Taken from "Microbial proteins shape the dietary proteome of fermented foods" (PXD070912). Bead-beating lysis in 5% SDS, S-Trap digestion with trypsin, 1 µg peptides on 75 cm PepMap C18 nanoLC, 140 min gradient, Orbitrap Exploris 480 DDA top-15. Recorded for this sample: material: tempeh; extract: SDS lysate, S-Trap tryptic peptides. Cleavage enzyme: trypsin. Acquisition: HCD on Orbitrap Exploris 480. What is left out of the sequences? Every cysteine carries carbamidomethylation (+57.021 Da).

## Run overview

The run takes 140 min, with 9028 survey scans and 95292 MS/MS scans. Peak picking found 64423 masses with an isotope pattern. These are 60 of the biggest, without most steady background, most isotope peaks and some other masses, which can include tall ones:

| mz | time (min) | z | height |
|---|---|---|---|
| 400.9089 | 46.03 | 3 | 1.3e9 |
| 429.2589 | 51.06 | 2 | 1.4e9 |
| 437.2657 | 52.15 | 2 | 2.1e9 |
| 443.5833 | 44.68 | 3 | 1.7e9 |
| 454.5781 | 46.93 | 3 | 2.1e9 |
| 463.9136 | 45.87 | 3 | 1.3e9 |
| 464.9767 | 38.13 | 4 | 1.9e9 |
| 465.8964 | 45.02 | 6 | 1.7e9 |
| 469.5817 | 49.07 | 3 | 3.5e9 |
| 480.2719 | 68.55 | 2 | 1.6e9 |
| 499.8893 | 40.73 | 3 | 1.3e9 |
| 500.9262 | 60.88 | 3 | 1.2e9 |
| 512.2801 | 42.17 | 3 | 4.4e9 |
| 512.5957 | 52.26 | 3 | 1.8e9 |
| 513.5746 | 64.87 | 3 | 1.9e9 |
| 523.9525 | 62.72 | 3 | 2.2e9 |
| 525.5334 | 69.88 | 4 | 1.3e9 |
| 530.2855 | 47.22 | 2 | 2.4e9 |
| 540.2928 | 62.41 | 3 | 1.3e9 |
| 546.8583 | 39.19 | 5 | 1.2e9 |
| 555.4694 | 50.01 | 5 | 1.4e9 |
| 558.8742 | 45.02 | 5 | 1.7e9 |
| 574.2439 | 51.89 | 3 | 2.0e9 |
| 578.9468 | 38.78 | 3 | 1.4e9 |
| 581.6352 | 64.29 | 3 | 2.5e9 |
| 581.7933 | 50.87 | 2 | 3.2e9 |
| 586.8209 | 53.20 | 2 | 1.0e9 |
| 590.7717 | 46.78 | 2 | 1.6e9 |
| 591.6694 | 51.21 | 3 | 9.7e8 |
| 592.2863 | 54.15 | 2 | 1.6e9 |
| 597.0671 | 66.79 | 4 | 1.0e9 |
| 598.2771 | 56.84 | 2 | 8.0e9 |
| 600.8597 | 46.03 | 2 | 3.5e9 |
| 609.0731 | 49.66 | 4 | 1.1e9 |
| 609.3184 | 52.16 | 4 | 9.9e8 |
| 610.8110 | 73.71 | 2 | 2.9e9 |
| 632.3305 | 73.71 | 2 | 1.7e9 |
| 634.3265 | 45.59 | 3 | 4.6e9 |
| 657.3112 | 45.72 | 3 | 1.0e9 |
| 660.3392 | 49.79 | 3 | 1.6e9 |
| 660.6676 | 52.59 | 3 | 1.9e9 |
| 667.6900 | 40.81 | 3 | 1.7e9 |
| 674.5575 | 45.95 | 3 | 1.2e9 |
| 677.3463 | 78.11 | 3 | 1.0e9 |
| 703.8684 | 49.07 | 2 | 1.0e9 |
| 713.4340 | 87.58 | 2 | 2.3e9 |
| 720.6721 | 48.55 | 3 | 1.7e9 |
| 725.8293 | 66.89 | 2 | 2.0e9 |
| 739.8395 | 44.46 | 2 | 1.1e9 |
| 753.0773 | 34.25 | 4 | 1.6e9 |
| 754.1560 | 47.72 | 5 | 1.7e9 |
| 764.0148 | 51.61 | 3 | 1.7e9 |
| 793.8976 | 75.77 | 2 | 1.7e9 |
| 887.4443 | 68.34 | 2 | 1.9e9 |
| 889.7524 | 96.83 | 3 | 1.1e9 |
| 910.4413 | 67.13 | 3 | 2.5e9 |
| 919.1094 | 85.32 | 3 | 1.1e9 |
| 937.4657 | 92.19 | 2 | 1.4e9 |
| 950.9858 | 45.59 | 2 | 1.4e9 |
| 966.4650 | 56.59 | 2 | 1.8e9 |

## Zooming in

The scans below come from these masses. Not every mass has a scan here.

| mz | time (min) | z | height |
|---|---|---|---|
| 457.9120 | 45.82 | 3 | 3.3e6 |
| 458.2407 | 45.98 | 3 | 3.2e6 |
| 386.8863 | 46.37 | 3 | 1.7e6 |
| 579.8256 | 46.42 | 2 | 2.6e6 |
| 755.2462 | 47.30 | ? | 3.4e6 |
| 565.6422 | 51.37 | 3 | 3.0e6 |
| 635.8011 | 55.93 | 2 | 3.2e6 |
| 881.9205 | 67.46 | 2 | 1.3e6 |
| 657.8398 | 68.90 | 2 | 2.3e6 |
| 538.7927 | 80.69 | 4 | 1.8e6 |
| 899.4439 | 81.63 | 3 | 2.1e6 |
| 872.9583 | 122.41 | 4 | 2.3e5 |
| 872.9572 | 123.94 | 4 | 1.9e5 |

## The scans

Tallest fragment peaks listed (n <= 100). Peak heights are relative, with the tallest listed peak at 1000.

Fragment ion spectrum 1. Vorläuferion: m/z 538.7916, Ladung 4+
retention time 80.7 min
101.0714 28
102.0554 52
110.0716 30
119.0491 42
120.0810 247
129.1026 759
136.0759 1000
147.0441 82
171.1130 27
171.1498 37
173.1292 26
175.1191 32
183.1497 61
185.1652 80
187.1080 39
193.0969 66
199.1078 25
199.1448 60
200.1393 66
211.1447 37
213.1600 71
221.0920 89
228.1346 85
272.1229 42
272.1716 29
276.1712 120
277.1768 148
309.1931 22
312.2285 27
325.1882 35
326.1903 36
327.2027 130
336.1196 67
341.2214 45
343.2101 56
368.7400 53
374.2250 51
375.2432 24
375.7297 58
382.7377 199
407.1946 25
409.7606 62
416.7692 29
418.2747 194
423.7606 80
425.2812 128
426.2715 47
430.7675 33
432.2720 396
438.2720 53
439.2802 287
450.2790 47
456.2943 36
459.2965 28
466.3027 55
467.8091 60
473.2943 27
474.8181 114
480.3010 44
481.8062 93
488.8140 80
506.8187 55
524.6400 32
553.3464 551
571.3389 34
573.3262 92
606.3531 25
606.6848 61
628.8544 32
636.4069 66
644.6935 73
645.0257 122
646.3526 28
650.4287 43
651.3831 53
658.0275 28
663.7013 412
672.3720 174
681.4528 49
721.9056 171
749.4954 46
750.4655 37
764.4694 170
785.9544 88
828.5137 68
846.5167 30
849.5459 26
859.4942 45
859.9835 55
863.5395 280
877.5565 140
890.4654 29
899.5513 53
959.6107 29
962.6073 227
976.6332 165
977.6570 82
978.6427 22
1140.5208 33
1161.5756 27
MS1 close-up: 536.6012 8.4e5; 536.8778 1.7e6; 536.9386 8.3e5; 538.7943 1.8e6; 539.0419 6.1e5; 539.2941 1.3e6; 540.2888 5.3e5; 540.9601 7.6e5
Fragment assignments: 175.1191 [y1], 272.1716 [y2], 343.2101 [y3], 456.2943 [y4], 553.3464 [y5], 277.1768 [y5^2+], 681.4528 [y6], 341.2214 [y6^2+], 828.5137 [y7], 899.5513 [y8], 450.2790 [y8^2+], 506.8187 [y9^2+], 571.3389 [y10^2+], 628.8544 [y11^2+], 672.3720 [y12^2+], 721.9056 [y13^2+], 785.9544 [y14^2+], 859.4942 [y15^2+], 573.3262 [y15^3+], 606.3531 [y16^3+], 644.6935 [y17^3+], 663.7013 [y18^3+], 221.0920 [b2], 336.1196 [b3], 1140.5208 [b10], 193.0969 [a2], 272.1229 [internal GDV], 375.2432 [internal VFK], 102.0554 [immonium E], 120.0810 [immonium F], 136.0759 [immonium Y], 645.0257 [y17^3+ isotope]
Putative peptide: YGDVFKVSDELAFKPIAPR (prob. 99%)

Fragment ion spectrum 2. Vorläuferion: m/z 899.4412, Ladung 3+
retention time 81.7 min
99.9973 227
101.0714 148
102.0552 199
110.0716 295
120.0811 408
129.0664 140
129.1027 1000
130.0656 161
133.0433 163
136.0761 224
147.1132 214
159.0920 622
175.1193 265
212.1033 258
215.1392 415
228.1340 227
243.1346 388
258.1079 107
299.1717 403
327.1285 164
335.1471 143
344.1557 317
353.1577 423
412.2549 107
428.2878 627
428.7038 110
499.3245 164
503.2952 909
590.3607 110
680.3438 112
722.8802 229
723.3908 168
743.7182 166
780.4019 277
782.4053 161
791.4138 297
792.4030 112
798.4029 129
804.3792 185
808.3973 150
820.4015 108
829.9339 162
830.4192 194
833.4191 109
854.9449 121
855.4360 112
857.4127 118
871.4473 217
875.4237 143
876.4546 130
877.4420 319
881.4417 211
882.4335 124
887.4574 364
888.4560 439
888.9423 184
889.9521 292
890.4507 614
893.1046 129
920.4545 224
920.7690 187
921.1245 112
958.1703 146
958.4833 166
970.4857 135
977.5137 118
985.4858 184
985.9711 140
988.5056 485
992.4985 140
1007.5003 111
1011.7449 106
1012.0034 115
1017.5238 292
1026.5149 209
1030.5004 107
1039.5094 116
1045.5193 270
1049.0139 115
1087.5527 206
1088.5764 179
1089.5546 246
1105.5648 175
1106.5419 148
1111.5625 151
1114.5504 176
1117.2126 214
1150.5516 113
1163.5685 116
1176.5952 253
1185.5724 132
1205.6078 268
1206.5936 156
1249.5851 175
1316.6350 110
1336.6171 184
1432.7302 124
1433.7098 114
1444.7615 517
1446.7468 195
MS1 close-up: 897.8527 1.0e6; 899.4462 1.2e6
Fragment assignments: 147.1132 [y1], 428.2878 [y4], 499.3245 [y5], 887.4574 [y8], 1089.5546 [y10], 1249.5851 [y11], 1336.6171 [y12], 875.4237 [b7], 988.5056 [b8], 1087.5527 [b9], 680.3438 [b12^2+], 129.1027 [y1-H2O], 857.4127 [b7-H2O], 970.4857 [b8-H2O], 102.0552 [a1], 893.1046 [prec-H2O^3+], 133.0433 [immonium C(cam)], 136.0761 [immonium Y], 888.4560 [y8 isotope]
Putative peptide: EYKPELDIVSNASCTTN[+0.9840]CLAPLAK with an M+1 precursor (prob. 90%)

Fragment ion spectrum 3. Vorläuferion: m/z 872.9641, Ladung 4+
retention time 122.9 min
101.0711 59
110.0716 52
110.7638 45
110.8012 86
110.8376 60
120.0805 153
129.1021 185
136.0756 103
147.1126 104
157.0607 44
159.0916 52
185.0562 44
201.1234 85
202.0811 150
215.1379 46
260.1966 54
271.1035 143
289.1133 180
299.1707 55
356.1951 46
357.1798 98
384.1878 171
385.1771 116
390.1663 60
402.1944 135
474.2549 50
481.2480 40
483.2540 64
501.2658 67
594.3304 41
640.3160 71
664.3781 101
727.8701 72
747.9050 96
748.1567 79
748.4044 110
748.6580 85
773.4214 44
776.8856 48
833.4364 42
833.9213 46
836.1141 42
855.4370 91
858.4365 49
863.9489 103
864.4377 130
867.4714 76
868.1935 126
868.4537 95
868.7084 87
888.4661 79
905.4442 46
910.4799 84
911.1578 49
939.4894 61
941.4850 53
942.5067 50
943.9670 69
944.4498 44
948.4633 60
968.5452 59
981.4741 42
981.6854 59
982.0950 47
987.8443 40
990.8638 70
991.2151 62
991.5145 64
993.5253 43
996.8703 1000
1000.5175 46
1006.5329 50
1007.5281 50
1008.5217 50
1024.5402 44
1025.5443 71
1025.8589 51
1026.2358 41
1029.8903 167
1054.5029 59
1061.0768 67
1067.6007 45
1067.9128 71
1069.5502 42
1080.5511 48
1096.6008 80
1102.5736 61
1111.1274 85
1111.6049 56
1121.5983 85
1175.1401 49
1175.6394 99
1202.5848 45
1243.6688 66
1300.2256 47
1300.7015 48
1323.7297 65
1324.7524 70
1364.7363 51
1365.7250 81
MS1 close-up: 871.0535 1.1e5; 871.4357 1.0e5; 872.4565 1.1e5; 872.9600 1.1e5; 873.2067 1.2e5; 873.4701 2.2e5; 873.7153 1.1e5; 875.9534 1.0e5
Fragment assignments: 147.1126 [y1], 260.1966 [y2], 1323.7297 [y11], 1025.5443 [y18^2+], 1061.0768 [y19^2+], 1175.1401 [y21^2+], 1243.6688 [y22^2+], 1300.2256 [y23^2+], 1364.7363 [y24^2+], 996.8703 [y26^3+], 1029.8903 [y27^3+], 1067.6007 [y28^3+], 1096.6008 [y29^3+], 202.0811 [b2], 289.1133 [b3], 402.1944 [b4], 501.2658 [b5], 129.1021 [y1-H2O], 185.0562 [b2-NH3], 271.1035 [b3-H2O], 384.1878 [b4-H2O], 385.1771 [b4-NH3], 483.2540 [b5-H2O], 868.4537 [prec-H2O^4+], 868.7084 [prec-NH3^4+], 201.1234 [internal SL], 390.1663 [internal PYE], 110.0716 [immonium H], 120.0805 [immonium F], 136.0756 [immonium Y], 1175.6394 [y21^2+ isotope]
Putative peptide: SNSLVPYELHEVADAKAEVIDDFAKFNLLLK (prob. 90%)

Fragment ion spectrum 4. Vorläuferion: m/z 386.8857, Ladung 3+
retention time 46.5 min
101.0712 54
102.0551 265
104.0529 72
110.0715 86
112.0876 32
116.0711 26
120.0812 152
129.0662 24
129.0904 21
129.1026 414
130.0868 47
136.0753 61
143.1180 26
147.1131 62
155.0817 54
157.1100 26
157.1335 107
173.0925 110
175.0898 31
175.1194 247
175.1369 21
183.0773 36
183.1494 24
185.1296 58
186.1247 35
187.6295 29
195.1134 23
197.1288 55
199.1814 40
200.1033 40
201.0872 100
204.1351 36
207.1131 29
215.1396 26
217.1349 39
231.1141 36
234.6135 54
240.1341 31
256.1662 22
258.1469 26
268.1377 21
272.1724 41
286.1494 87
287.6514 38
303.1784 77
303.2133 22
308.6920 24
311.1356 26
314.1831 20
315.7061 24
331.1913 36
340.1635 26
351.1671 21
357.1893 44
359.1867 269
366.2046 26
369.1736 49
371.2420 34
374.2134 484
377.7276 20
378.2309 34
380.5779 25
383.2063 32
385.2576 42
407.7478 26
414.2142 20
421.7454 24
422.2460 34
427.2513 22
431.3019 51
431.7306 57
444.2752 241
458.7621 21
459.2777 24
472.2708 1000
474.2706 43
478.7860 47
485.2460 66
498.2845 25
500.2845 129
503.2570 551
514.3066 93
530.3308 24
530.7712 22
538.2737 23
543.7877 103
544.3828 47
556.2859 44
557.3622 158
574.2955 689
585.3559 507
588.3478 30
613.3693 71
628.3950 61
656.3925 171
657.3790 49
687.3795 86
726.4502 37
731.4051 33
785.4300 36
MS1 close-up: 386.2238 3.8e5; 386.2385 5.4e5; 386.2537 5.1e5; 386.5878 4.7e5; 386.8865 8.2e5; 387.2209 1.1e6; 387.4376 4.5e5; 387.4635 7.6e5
Fragment assignments: 175.1194 [y1], 303.1784 [y2], 374.2134 [y3], 503.2570 [y4], 574.2955 [y5], 287.6514 [y5^2+], 687.3795 [y6], 359.1867 [b3], 472.2708 [b4], 585.3559 [b5], 656.3925 [b6], 785.4300 [b7], 157.1100 [y1-H2O], 286.1494 [y2-NH3], 357.1893 [y3-NH3], 485.2460 [y4-H2O], 556.2859 [y5-H2O], 427.2513 [y8-H2O^2+], 331.1913 [a3], 444.2752 [a4], 557.3622 [a5], 628.3950 [a6], 157.1335 [internal AL-CO], 173.0925 [internal AE-CO], 183.0773 [internal AE-H2O], 185.1296 [internal AL], 200.1033 [internal AQ], 201.0872 [internal AE], 101.0712 [immonium Q], 102.0551 [immonium E], 104.0529 [immonium M], 112.0876 [immonium R-NH3]
Putative peptide: RMALLAEAQR (prob. 99%)

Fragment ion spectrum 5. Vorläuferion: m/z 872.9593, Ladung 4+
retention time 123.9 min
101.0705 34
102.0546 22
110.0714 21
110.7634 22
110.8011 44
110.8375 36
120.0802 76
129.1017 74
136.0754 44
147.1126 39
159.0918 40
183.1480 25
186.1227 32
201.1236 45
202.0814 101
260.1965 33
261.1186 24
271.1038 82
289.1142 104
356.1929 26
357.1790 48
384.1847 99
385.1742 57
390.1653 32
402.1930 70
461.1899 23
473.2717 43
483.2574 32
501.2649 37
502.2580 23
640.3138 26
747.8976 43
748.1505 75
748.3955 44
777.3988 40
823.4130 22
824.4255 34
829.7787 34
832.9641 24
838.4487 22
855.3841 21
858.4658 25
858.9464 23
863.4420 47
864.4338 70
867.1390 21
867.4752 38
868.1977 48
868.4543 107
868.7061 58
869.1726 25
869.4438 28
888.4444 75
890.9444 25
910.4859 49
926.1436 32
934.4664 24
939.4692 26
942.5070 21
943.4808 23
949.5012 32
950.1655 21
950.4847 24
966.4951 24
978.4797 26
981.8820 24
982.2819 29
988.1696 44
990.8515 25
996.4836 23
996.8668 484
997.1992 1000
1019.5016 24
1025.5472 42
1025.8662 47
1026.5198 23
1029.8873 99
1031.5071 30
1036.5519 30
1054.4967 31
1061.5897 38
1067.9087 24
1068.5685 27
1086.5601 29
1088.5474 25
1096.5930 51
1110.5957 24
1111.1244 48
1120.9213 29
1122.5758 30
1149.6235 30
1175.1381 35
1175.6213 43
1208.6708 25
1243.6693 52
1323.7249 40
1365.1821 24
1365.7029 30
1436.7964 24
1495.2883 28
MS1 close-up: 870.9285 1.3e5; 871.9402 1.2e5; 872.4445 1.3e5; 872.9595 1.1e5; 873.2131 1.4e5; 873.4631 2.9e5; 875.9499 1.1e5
The same precursor as scan 3. The peaks in common include that scan's y2, y11, y18^2+, y21^2+, y22^2+, y26^3+, y27^3+ and y29^3+.
Fragment assignments: 147.1126 [y1], 260.1965 [y2], 1323.7249 [y11], 1436.7964 [y12], 832.9641 [y14^2+], 1025.5472 [y18^2+], 1110.5957 [y20^2+], 1175.1381 [y21^2+], 1243.6693 [y22^2+], 867.1390 [y23^3+], 996.8668 [y26^3+], 1029.8873 [y27^3+], 1096.5930 [y29^3+], 202.0814 [b2], 289.1142 [b3], 402.1930 [b4], 501.2649 [b5], 129.1017 [y1-H2O], 271.1038 [b3-H2O], 384.1847 [b4-H2O], 385.1742 [b4-NH3], 483.2574 [b5-H2O], 261.1186 [a3], 473.2717 [a5], 868.4543 [prec-H2O^4+], 868.7061 [prec-NH3^4+], 390.1653 [internal PYE], 102.0546 [immonium E], 110.0714 [immonium H], 120.0802 [immonium F], 136.0754 [immonium Y], 867.4752 [y23^3+ isotope], 997.1992 [y26^3+ isotope]
Putative peptide: SNSLVPYELHEVADAKAEVIDDFAKFNLLLK (prob. 90%)

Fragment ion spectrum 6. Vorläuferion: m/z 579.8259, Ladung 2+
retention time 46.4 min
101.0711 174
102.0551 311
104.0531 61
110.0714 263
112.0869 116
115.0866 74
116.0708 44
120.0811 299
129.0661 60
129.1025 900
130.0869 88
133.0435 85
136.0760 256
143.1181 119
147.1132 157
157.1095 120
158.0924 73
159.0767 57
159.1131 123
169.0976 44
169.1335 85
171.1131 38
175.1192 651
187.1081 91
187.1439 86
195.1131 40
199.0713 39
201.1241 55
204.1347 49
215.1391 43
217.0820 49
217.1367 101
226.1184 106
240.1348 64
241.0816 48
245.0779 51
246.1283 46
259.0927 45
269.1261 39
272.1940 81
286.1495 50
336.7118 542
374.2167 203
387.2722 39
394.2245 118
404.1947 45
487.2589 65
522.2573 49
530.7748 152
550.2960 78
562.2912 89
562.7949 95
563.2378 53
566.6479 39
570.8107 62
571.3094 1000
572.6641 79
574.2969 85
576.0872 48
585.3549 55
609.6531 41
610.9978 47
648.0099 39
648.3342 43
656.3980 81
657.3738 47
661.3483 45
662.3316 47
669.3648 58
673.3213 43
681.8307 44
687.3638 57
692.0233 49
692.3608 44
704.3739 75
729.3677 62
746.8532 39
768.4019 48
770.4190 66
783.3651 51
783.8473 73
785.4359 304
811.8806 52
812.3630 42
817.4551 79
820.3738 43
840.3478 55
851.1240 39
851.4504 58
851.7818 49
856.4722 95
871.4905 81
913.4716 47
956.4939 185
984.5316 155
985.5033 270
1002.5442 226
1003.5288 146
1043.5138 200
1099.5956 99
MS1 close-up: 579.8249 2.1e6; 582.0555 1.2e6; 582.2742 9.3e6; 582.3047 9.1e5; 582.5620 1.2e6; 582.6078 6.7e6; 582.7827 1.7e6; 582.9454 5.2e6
The same neutral mass as scan 4, in a different charge state and at about the same time. Shared peaks include scan 4's b5, b6, b7, y1, y3 and y5.
Fragment assignments: 175.1192 [y1], 374.2167 [y3], 574.2969 [y5], 1002.5442 [y9], 585.3549 [b5], 656.3980 [b6], 785.4359 [b7], 856.4722 [b8], 984.5316 [b9], 157.1095 [y1-H2O], 158.0924 [y1-NH3], 286.1495 [y2-NH3], 669.3648 [y6-H2O], 768.4019 [b7-NH3], 571.3094 [prec-NH3^2+], 101.0711 [immonium Q], 102.0551 [immonium E], 104.0531 [immonium M], 112.0869 [immonium R-NH3]
Putative peptide: RMALLAEAQR (prob. 99%)

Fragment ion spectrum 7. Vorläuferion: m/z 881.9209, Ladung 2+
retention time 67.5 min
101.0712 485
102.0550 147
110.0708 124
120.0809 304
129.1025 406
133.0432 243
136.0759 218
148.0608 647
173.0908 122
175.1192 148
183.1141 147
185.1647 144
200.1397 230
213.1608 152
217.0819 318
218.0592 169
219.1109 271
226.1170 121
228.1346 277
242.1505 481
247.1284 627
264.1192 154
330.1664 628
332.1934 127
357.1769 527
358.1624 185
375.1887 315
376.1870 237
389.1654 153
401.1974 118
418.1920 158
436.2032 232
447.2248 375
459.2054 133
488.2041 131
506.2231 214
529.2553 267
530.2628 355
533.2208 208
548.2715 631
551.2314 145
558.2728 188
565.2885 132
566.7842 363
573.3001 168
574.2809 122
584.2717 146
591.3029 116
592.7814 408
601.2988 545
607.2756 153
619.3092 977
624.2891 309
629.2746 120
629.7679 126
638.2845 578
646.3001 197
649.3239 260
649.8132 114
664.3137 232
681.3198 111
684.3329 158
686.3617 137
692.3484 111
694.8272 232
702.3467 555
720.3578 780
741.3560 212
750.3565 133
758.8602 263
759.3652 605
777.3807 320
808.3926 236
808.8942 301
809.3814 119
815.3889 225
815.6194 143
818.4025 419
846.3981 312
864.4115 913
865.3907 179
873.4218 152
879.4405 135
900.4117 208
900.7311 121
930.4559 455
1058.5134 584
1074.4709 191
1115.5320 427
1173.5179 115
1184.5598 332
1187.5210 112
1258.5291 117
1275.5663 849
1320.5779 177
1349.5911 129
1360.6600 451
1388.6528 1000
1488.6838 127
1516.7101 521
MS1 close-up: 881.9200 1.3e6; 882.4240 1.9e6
Fragment assignments: 148.0608 [y1], 247.1284 [y2], 375.1887 [y3], 1320.5779 [y11], 217.0819 [b2], 330.1664 [b3], 930.4559 [b8], 1058.5134 [b9], 1115.5320 [b10], 558.2728 [b10^2+], 1275.5663 [b11], 638.2845 [b11^2+], 1388.6528 [b12], 694.8272 [b12^2+], 1516.7101 [b13], 758.8602 [b13^2+], 808.3926 [b14^2+], 357.1769 [y3-H2O], 358.1624 [y3-NH3], 1258.5291 [b11-NH3], 629.2746 [b11-H2O^2+], 629.7679 [b11-NH3^2+], 1360.6600 [a12], 459.2054 [internal QGCI], 101.0712 [immonium Q], 102.0550 [immonium E], 133.0432 [immonium C(cam)], 808.8942 [b14^2+ isotope]
Putative peptide: TDLLSREDQGCIQVE (prob. 99%)

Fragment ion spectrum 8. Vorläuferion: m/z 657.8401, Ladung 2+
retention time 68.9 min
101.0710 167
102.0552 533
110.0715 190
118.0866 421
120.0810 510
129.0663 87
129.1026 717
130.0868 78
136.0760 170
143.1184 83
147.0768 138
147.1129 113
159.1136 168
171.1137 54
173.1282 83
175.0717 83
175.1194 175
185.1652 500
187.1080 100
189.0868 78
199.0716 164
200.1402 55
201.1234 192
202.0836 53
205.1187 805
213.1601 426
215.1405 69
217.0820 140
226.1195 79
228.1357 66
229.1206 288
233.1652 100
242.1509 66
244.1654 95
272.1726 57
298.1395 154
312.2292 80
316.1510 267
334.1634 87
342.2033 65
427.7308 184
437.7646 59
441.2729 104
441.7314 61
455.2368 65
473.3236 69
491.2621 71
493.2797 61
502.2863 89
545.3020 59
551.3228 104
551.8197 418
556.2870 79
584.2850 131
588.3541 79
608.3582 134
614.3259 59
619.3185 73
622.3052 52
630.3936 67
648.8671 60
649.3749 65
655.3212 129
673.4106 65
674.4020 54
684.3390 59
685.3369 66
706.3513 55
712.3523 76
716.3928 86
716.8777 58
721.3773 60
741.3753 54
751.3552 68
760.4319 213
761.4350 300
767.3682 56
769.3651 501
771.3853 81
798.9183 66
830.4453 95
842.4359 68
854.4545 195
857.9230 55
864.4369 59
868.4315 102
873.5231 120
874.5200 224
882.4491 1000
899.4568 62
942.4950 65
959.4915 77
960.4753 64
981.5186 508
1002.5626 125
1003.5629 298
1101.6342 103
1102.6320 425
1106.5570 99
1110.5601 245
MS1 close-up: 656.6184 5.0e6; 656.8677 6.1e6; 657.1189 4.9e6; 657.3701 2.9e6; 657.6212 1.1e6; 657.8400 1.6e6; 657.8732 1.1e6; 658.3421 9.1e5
Fragment assignments: 118.0866 [y1], 205.1187 [y2], 334.1634 [y3], 455.2368 [b4], 584.2850 [b5], 655.3212 [b6], 769.3651 [b8], 882.4491 [b9], 441.7314 [b9^2+], 981.5186 [b10], 491.2621 [b10^2+], 1110.5601 [b11], 187.1080 [y2-H2O], 316.1510 [y3-H2O], 842.4359 [y9-H2O], 751.3552 [b8-H2O], 864.4369 [b9-H2O], 233.1652 [a2], 556.2870 [a5], 741.3753 [a8], 854.4545 [a9], 228.1357 [internal GGI], 342.2033 [internal IVE], 102.0552 [immonium E], 110.0715 [immonium H], 120.0810 [immonium F]
Putative peptide: IFGHEAGGIVESV (prob. 99%)

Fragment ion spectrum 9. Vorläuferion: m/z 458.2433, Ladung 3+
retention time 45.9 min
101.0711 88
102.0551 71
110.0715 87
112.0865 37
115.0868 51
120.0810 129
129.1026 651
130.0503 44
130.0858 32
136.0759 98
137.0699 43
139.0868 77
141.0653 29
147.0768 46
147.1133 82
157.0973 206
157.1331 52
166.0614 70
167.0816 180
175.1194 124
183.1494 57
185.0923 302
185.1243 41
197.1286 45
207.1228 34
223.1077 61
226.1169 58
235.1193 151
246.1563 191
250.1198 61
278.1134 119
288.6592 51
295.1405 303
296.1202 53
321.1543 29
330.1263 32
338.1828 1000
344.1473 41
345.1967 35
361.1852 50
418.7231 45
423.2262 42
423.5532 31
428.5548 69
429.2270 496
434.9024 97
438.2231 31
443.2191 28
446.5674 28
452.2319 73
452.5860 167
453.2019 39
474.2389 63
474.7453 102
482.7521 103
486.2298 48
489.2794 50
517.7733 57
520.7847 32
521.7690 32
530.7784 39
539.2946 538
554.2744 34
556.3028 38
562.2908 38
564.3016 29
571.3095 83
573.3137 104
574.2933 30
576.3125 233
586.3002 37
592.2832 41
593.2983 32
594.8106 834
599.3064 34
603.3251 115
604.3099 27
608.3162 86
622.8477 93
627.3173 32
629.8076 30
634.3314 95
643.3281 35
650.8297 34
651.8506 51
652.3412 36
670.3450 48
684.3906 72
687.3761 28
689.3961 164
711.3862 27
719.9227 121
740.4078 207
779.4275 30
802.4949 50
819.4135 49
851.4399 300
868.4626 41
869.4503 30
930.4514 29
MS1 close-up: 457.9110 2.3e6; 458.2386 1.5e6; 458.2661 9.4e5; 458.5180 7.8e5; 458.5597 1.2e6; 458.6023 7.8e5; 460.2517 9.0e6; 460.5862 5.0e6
Fragment assignments: 175.1194 [y1], 338.1828 [y2], 452.2319 [y3], 295.1405 [y4^2+], 573.3137 [b5], 517.7733 [b9^2+], 599.3064 [b10^2+], 321.1543 [y2-NH3], 101.0711 [a1], 110.0715 [immonium H], 112.0865 [immonium R-NH3], 120.0810 [immonium F], 136.0759 [immonium Y]
Putative peptide: QISPFIPHNYR with an M+1 precursor (prob. 35%); else Q[+0.9840]ISPFIPHNYR (prob. 20%); else QISPFIPHN[+0.9840]YR (prob. 15%)

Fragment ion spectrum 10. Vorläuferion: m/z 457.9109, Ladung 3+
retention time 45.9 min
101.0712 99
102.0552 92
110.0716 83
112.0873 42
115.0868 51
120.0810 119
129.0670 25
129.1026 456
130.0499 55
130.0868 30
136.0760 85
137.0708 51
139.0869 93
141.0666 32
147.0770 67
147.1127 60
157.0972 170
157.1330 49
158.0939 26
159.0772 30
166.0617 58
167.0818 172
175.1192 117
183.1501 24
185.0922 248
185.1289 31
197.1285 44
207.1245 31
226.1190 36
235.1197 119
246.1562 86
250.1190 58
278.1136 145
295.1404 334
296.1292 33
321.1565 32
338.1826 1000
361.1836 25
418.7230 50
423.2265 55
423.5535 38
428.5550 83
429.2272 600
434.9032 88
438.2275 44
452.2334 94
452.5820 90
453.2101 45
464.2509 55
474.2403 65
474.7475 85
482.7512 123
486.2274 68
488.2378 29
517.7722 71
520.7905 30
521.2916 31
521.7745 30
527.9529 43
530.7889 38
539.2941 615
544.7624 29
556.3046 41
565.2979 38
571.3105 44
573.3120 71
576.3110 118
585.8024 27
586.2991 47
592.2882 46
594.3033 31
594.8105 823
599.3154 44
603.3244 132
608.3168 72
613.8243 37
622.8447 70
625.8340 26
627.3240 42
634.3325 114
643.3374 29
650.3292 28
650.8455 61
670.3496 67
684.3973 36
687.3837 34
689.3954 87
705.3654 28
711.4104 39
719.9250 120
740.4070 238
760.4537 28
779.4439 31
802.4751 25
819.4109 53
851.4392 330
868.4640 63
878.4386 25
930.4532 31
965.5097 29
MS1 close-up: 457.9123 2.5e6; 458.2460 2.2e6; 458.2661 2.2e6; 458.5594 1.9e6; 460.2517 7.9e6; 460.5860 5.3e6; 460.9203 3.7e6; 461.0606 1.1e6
Fragment assignments: none made
Putative peptide: no reliable match

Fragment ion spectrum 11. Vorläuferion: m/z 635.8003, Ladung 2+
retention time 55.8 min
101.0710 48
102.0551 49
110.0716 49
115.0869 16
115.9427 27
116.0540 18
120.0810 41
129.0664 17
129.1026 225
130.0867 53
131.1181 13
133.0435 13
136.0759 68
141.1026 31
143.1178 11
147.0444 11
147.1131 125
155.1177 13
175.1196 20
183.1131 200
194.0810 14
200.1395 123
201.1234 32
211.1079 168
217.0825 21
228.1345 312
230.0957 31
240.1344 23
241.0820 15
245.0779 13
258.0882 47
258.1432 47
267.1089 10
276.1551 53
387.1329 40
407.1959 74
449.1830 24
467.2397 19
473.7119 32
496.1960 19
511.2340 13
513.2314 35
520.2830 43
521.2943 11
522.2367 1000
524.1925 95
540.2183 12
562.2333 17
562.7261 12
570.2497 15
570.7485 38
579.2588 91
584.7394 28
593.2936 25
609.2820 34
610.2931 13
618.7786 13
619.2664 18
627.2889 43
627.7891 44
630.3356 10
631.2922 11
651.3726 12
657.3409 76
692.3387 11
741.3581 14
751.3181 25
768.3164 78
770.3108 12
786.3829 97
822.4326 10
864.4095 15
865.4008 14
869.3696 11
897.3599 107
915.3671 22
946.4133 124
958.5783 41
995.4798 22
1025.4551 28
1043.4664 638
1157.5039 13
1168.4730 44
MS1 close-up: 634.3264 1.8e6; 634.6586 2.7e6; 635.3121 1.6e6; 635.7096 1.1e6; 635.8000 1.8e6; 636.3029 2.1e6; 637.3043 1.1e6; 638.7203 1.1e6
Fragment assignments: 147.1131 [y1], 276.1551 [y2], 407.1959 [y3], 520.2830 [y4], 657.3409 [y5], 786.3829 [y6], 946.4133 [y7], 473.7119 [y7^2+], 1043.4664 [y8], 522.2367 [y8^2+], 1157.5039 [y9], 579.2588 [y9^2+], 228.1345 [b2], 751.3181 [b6], 864.4095 [b7], 129.1026 [y1-H2O], 130.0867 [y1-NH3], 258.1432 [y2-H2O], 1025.4551 [y8-H2O], 513.2314 [y8-H2O^2+], 570.2497 [y9-H2O^2+], 570.7485 [y9-NH3^2+], 211.1079 [b2-NH3], 200.1395 [a2], 627.2889 [prec-NH3^2+], 267.1089 [internal EH], 387.1329 [internal PCE], 511.2340 [internal EHIM], 524.1925 [internal PCEH], 768.3164 [internal PCEHIM], 102.0551 [immonium E], 110.0716 [immonium H], 133.0435 [immonium C(cam)], 627.7891 [prec-NH3^2+ isotope]
Putative peptide: LNPCEHIMEK (prob. 99%)

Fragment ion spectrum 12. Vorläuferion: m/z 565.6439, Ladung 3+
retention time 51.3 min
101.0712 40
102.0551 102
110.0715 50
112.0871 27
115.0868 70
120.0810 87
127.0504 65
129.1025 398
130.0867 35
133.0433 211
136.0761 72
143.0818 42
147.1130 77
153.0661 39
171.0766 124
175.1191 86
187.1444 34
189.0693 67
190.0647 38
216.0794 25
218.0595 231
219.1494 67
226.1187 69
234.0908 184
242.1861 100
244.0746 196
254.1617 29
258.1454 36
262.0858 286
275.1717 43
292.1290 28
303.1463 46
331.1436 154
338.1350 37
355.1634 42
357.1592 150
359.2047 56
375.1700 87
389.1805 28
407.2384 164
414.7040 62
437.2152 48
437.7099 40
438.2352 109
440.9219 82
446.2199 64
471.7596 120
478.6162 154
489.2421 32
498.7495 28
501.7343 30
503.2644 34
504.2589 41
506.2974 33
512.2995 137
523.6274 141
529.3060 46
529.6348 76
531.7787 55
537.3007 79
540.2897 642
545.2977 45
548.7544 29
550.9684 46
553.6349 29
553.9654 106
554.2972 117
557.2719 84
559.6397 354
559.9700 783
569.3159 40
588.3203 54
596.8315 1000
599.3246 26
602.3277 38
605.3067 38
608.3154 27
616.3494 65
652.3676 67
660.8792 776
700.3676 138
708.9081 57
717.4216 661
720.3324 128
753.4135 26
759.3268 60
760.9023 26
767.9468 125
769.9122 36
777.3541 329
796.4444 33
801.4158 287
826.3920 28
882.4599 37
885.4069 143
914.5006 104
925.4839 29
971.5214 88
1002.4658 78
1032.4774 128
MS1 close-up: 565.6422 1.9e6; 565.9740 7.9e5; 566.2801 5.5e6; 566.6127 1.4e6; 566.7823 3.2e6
Fragment assignments: 175.1191 [y1], 359.2047 [y3], 407.2384 [y7^2+], 471.7596 [y8^2+], 540.2897 [y9^2+], 596.8315 [y10^2+], 660.8792 [y11^2+], 440.9219 [y11^3+], 717.4216 [y12^2+], 478.6162 [y12^3+], 767.9468 [y13^2+], 512.2995 [y13^3+], 262.0858 [b2], 375.1700 [b3], 503.2644 [b4], 616.3494 [b5], 753.4135 [b6], 498.7495 [b8^2+], 760.9023 [b13^2+], 569.3159 [y5-NH3], 796.4444 [y7-NH3], 925.4839 [y8-NH3], 531.7787 [y9-NH3^2+], 588.3203 [y10-NH3^2+], 652.3676 [y11-NH3^2+], 708.9081 [y12-NH3^2+], 244.0746 [b2-H2O], 357.1592 [b3-H2O], 599.3246 [b5-NH3], 133.0433 [a1], 234.0908 [a2], 559.6397 [prec-H2O^3+], 559.9700 [prec-NH3^3+], 242.1861 [internal LK], 254.1617 [internal RP], 102.0551 [immonium E], 110.0715 [immonium H], 112.0871 [immonium R-NH3]
Putative peptide: CTLKLHENIARPSR (prob. 99%)

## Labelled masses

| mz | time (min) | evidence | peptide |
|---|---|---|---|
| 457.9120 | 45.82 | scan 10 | unassigned |
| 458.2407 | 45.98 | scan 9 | QISPFIPHNYR with an M+1 precursor (only a guess) |
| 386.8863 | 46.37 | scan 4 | RMALLAEAQR |
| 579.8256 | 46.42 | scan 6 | RMALLAEAQR |
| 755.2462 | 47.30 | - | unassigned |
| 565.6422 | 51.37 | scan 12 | CTLKLHENIARPSR |
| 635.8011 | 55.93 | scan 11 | LNPCEHIMEK |
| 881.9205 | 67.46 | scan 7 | TDLLSREDQGCIQVE |
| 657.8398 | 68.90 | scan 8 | IFGHEAGGIVESV |
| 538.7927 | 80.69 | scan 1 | YGDVFKVSDELAFKPIAPR |
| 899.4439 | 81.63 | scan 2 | EYKPELDIVSNASCTTN[+0.9840]CLAPLAK with an M+1 precursor |
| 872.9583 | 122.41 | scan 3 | SNSLVPYELHEVADAKAEVIDDFAKFNLLLK |
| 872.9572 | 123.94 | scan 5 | SNSLVPYELHEVADAKAEVIDDFAKFNLLLK |